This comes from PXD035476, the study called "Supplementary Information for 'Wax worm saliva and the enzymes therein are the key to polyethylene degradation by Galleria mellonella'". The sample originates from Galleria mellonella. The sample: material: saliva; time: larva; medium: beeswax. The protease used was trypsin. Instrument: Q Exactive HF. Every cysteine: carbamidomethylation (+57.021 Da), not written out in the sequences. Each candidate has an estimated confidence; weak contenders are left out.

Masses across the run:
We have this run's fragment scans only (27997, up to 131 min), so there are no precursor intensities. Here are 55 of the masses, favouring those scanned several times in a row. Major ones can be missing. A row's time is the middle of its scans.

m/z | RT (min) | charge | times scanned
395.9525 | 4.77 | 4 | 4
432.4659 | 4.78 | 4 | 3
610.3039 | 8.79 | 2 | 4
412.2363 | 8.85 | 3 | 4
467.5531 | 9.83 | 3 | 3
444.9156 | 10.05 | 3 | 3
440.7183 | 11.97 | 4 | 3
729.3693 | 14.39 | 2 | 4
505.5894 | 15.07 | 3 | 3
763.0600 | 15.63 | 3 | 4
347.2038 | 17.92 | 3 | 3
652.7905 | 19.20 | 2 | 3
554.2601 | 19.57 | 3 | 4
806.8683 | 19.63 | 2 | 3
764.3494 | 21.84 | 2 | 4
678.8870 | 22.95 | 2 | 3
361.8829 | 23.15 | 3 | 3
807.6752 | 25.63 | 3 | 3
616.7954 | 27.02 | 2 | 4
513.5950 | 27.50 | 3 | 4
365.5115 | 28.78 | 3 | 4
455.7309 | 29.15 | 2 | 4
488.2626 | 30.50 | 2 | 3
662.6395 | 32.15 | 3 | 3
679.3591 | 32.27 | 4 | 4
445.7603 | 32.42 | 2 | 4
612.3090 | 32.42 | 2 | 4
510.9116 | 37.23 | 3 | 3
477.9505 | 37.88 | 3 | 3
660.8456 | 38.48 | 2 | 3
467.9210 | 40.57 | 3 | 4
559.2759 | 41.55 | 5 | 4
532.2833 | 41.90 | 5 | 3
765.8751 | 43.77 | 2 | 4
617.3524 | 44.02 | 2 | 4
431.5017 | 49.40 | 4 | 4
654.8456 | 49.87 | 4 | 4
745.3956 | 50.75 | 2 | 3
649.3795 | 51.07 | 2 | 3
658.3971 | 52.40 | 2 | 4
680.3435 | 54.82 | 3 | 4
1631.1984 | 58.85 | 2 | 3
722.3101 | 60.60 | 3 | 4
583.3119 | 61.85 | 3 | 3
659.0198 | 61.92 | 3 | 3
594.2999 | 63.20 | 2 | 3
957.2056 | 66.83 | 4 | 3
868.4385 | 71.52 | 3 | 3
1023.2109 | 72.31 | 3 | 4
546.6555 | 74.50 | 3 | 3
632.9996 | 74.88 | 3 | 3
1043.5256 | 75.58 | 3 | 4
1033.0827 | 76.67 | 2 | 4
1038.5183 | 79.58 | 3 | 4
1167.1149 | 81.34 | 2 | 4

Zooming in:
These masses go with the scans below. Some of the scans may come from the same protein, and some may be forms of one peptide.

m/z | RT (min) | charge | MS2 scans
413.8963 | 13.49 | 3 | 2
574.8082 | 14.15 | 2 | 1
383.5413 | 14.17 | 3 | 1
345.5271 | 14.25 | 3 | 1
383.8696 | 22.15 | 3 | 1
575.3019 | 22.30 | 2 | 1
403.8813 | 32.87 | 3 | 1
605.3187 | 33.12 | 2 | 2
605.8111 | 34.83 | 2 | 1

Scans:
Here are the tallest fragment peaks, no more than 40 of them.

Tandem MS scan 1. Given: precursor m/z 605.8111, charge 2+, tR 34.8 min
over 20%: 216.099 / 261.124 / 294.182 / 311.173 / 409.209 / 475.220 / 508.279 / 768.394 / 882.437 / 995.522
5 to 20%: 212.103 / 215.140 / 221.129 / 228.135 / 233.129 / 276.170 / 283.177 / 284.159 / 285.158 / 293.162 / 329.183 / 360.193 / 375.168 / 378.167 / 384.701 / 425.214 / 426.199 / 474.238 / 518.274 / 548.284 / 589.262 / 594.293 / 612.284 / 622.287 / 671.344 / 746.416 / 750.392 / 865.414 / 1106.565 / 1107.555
Interpretation: NTLNPYVN[Deamidated]FK
Confidence: 0.99
Close rivals: n/a
Peak assignments:
y2	294.182
y3	409.209
y4	508.279
y5	671.344
y6	768.394
y6++	384.701
y7	882.437
y8	995.522
b2	216.099
b3	329.183
y2-H2O	276.170
y7-NH3	865.414
b3-H2O	311.173
b4-H2O	425.214
b4-NH3	426.199
NP internal	212.103
TL internal	215.140
LN internal	228.135
PY-CO internal	233.129
PY internal	261.124
PYV internal	360.193
NPY internal	375.168
YVN[Deamidated] internal	378.167
NPYV internal	474.238
PYVN[Deamidated] internal	475.220
PYVN[Deamidated]F internal	622.287

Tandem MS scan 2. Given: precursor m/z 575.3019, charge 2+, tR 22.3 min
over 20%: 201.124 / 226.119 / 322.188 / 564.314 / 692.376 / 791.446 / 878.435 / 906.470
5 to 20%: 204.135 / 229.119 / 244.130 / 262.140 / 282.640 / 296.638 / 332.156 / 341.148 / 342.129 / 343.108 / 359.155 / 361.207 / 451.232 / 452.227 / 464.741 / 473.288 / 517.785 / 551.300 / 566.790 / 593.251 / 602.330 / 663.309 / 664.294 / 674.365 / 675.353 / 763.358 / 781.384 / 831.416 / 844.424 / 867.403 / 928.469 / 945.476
Interpretation: N[Deamidated]KDVQLEFR
Confidence: 0.98
Close rivals: n/a
Peak assignments:
y2	322.188
y3	451.232
y4	564.314
y5	692.376
y6	791.446
y7	906.470
y8++	517.785
b2	244.130
b3	359.155
y5-H2O	674.365
y5-NH3	675.353
b2-H2O	226.119
b3-H2O	341.148
b3-NH3	342.129
precursor-NH3++	566.790

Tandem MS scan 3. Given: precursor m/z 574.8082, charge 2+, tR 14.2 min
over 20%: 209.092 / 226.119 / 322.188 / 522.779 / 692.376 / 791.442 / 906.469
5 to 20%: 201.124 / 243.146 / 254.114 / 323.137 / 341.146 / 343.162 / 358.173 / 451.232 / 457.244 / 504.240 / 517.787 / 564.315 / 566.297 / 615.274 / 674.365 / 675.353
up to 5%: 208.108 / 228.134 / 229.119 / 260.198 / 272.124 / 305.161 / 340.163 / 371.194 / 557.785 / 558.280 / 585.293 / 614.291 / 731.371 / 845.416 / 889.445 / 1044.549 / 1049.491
Relative to scan 2, this peptide measures about 0.99 Da lighter. Recurring here: that scan's y2, y3, y4, y5, y6, y7 and y8++. Moved by the same mass: scan 2's b2 to 243.146, b3 to 358.173.
Interpretation: NKDVQLEFR
Confidence: 0.99
Close rivals: n/a
Peak assignments:
y2	322.188
y3	451.232
y4	564.315
y5	692.376
y6	791.442
y7	906.469
y8++	517.787
b2	243.146
b3	358.173
b4	457.244
y2-NH3	305.161
y5-H2O	674.365
y5-NH3	675.353
y7-NH3	889.445
b2-NH3	226.119
b3-H2O	340.163
b3-NH3	341.146
precursor-NH3++	566.297
VQ internal	228.134
DVQ internal	343.162
QLE internal	371.194

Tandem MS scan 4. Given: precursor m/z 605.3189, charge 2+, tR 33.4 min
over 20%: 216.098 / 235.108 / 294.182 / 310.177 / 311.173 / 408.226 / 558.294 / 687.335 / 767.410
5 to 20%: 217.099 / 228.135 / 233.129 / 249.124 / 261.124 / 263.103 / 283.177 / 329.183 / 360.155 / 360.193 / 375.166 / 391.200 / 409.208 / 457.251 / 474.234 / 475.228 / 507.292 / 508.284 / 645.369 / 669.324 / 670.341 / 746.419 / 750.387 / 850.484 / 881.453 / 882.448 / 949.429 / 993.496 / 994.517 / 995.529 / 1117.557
Compared with scan 1, this peptide measures about 0.98 Da lighter. The peaks in common include scan 1's b2, b3 and y2. Shifted by that mass: scan 1's y3 to 408.226, y4 to 507.292, y6 to 767.410, y7 to 881.453.
Interpretation: NTLNPYVNFK
Confidence: 0.99
Close rivals: n/a
Peak assignments:
y2	294.182
y3	408.226
y4	507.292
y6	767.410
y7	881.453
b2	216.098
b3	329.183
y3-NH3	391.200
y6-NH3	750.387
b3-H2O	311.173
PYV internal	360.193
NPY internal	375.166
NPYV internal	474.234

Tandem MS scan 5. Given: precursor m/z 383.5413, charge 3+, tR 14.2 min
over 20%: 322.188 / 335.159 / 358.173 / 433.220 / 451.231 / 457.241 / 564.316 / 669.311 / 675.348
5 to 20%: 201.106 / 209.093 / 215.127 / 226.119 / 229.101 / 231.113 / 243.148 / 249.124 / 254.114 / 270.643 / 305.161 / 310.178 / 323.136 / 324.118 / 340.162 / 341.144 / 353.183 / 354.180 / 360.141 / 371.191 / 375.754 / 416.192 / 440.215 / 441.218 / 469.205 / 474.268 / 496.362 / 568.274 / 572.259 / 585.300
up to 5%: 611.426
The same neutral mass as scan 3, in a different charge state and at about the same time. Recurring here: scan 3's b2, b3, b4, y2, y3 and y4.
Interpretation: NKDVQLEFR
Confidence: 0.99
Close rivals: n/a
Peak assignments:
y2	322.188
y3	451.231
y3++	226.119
y4	564.316
b2	243.148
b3	358.173
b4	457.241
b5	585.300
y2-NH3	305.161
y3-H2O	433.220
y5-NH3	675.348
b3-H2O	340.162
b3-NH3	341.144
b4-NH3	440.215
b5-NH3	568.274
QLE-H2O internal	353.183
QLE internal	371.191

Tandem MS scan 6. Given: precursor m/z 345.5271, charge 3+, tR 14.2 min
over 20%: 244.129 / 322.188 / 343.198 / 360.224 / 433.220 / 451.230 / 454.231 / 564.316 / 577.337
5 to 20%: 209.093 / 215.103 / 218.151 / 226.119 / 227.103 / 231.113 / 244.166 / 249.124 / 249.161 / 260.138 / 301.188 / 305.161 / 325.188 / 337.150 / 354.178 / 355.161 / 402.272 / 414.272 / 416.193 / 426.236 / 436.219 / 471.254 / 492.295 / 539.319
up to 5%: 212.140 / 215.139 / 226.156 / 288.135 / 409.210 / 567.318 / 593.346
Against scan 3, the neutral mass is about 114.04 Da lighter. The peaks in common include that scan's y2, y3 and y4. Moved by the same mass: that scan's b3 to 244.129 (b2 here), b4 to 343.198 (b3 here).
Interpretation: KDVQLEFR
Confidence: 0.99
Close rivals: n/a
Peak assignments:
y2	322.188
y3	451.230
y3++	226.119
y4	564.316
b2	244.129
b3	343.198
b4	471.254
y2-NH3	305.161
y3-H2O	433.220
b2-NH3	227.103
b3-H2O	325.188
b4-NH3	454.231
b5-NH3	567.318
DV internal	215.103

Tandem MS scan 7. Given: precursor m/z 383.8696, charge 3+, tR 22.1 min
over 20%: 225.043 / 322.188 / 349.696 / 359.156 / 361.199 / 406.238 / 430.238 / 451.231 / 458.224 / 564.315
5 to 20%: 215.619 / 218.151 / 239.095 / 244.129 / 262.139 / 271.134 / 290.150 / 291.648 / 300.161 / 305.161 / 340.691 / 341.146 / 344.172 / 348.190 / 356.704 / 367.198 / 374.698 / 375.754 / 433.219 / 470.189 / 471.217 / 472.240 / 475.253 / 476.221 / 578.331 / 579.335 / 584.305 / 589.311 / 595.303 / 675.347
The same neutral mass as scan 2, at another charge and at about the same time. The peaks in common include that scan's b2, b3, y2, y3 and y4.
Interpretation: N[Deamidated]KDVQLEFR
Confidence: 0.98
Close rivals: n/a
Peak assignments:
y2	322.188
y3	451.231
y4	564.315
b2	244.129
b3	359.156
b4	458.224
y2-NH3	305.161
y3-H2O	433.219
y5-NH3	675.347
b3-H2O	341.146

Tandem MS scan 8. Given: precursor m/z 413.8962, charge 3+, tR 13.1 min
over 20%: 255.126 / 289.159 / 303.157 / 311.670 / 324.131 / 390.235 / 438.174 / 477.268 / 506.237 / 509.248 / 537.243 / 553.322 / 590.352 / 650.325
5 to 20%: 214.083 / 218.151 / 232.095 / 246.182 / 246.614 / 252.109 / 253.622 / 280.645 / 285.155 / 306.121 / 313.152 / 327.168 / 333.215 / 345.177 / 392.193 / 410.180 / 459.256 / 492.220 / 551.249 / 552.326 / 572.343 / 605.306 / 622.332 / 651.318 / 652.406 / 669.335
Interpretation: GEHNVLLSGSVK
Confidence: 0.99
Close rivals: n/a
Peak assignments:
y2	246.182
y3	333.215
y4	390.235
y5	477.268
y6	590.352
b3	324.131
b4	438.174
b5	537.243
b6	650.325
y5-H2O	459.256
y6-H2O	572.343
b3-H2O	306.121
a4	410.180
a5	509.248
a6	622.332
SGS-H2O internal	214.083
SGS internal	232.095
HN internal	252.109
LSGS internal	345.177

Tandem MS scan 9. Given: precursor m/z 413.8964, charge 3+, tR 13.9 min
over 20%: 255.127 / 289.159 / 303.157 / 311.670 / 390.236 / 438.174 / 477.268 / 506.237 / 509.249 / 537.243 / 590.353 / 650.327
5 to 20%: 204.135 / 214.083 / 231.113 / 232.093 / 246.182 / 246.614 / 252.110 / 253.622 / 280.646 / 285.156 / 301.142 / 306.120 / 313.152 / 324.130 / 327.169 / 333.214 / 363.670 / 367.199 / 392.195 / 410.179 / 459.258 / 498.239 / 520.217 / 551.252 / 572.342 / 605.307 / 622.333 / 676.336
Same precursor as scan 8. Recurring here: scan 8's b4, b5, b6, y2, y3, y4, y5 and y6.
Interpretation: GEHNVLLSGSVK
Confidence: 0.99
Close rivals: n/a
Peak assignments:
y2	246.182
y3	333.214
y4	390.236
y5	477.268
y6	590.353
b3	324.130
b4	438.174
b5	537.243
b6	650.327
y5-H2O	459.258
y6-H2O	572.342
b3-H2O	306.120
b5-NH3	520.217
a4	410.179
a5	509.249
a6	622.333
SGS-H2O internal	214.083
SGS internal	232.093
HN internal	252.110

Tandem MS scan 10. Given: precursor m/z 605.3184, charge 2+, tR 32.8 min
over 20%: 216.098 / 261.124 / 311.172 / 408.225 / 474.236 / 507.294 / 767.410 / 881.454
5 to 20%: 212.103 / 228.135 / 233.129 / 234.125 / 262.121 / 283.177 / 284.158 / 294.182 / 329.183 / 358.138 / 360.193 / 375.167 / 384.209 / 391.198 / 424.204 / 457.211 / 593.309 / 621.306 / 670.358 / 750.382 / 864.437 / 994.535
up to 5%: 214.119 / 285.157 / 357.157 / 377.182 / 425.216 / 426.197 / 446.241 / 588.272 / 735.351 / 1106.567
Same precursor as scan 4. Shared peaks include scan 4's b2, b3, y2, y3, y4, y6 and y7.
Interpretation: NTLNPYVNFK
Confidence: 0.99
Close rivals: n/a
Peak assignments:
y2	294.182
y3	408.225
y4	507.294
y5	670.358
y6	767.410
y6++	384.209
y7	881.454
y8	994.535
b2	216.098
b3	329.183
y3-NH3	391.198
y6-NH3	750.382
b3-H2O	311.172
b4-H2O	425.216
b4-NH3	426.197
NP internal	212.103
VN internal	214.119
LN internal	228.135
PY-CO internal	233.129
NF-CO internal	234.125
PY internal	261.124
NF internal	262.121
PYV internal	360.193
NPY internal	375.167
YVN internal	377.182
NPYV internal	474.236
PYVNF internal	621.306

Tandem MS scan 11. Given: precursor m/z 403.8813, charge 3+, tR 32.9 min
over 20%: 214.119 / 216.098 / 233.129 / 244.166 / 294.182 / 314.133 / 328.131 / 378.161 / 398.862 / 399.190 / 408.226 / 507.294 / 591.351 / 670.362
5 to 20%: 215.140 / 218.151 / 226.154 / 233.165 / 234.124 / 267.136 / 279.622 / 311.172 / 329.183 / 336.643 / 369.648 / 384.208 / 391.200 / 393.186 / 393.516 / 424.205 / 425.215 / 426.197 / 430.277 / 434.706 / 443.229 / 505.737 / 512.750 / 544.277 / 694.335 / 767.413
Same neutral mass as scan 10, at another charge and at about the same time. Recurring here: scan 10's b2, b3, y2, y3, y4, y5, y6 and y6++.
Interpretation: NTLNPYVNFK
Confidence: 0.99
Close rivals: n/a
Peak assignments:
y2	294.182
y3	408.226
y4	507.294
y5	670.362
y6	767.413
y6++	384.208
b2	216.098
b3	329.183
b4	443.229
y3-NH3	391.200
b3-H2O	311.172
b4-H2O	425.215
b4-NH3	426.197

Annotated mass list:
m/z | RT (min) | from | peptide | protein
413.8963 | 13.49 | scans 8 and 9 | GEHNVLLSGSVK | Apolipophorin isoform X1 (A0A6J1X726)
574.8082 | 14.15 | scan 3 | NKDVQLEFR | Apolipophorin isoform X1 (A0A6J1X726)
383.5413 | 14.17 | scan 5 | NKDVQLEFR | Apolipophorin isoform X1 (A0A6J1X726)
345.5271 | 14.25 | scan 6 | KDVQLEFR | Apolipophorin isoform X1 (A0A6J1X726)
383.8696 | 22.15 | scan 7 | N[Deamidated]KDVQLEFR | Apolipophorin isoform X1 (A0A6J1X726)
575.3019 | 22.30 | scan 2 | N[Deamidated]KDVQLEFR | Apolipophorin isoform X1 (A0A6J1X726)
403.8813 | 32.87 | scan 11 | NTLNPYVNFK | Apolipophorin isoform X1 (A0A6J1X726)
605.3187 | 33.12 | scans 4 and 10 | NTLNPYVNFK | Apolipophorin isoform X1 (A0A6J1X726)
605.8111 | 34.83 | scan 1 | NTLNPYVN[Deamidated]FK | Apolipophorin isoform X1 (A0A6J1X726)

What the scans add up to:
- Scans 1, 2, 3, 4, 5, 6, 7, 8, 9, 10 and 11: 4 peptides of Apolipophorin isoform X1 (LOC113521068, A0A6J1X726). These scans cover residues 1170-1200 of its 3305 residues.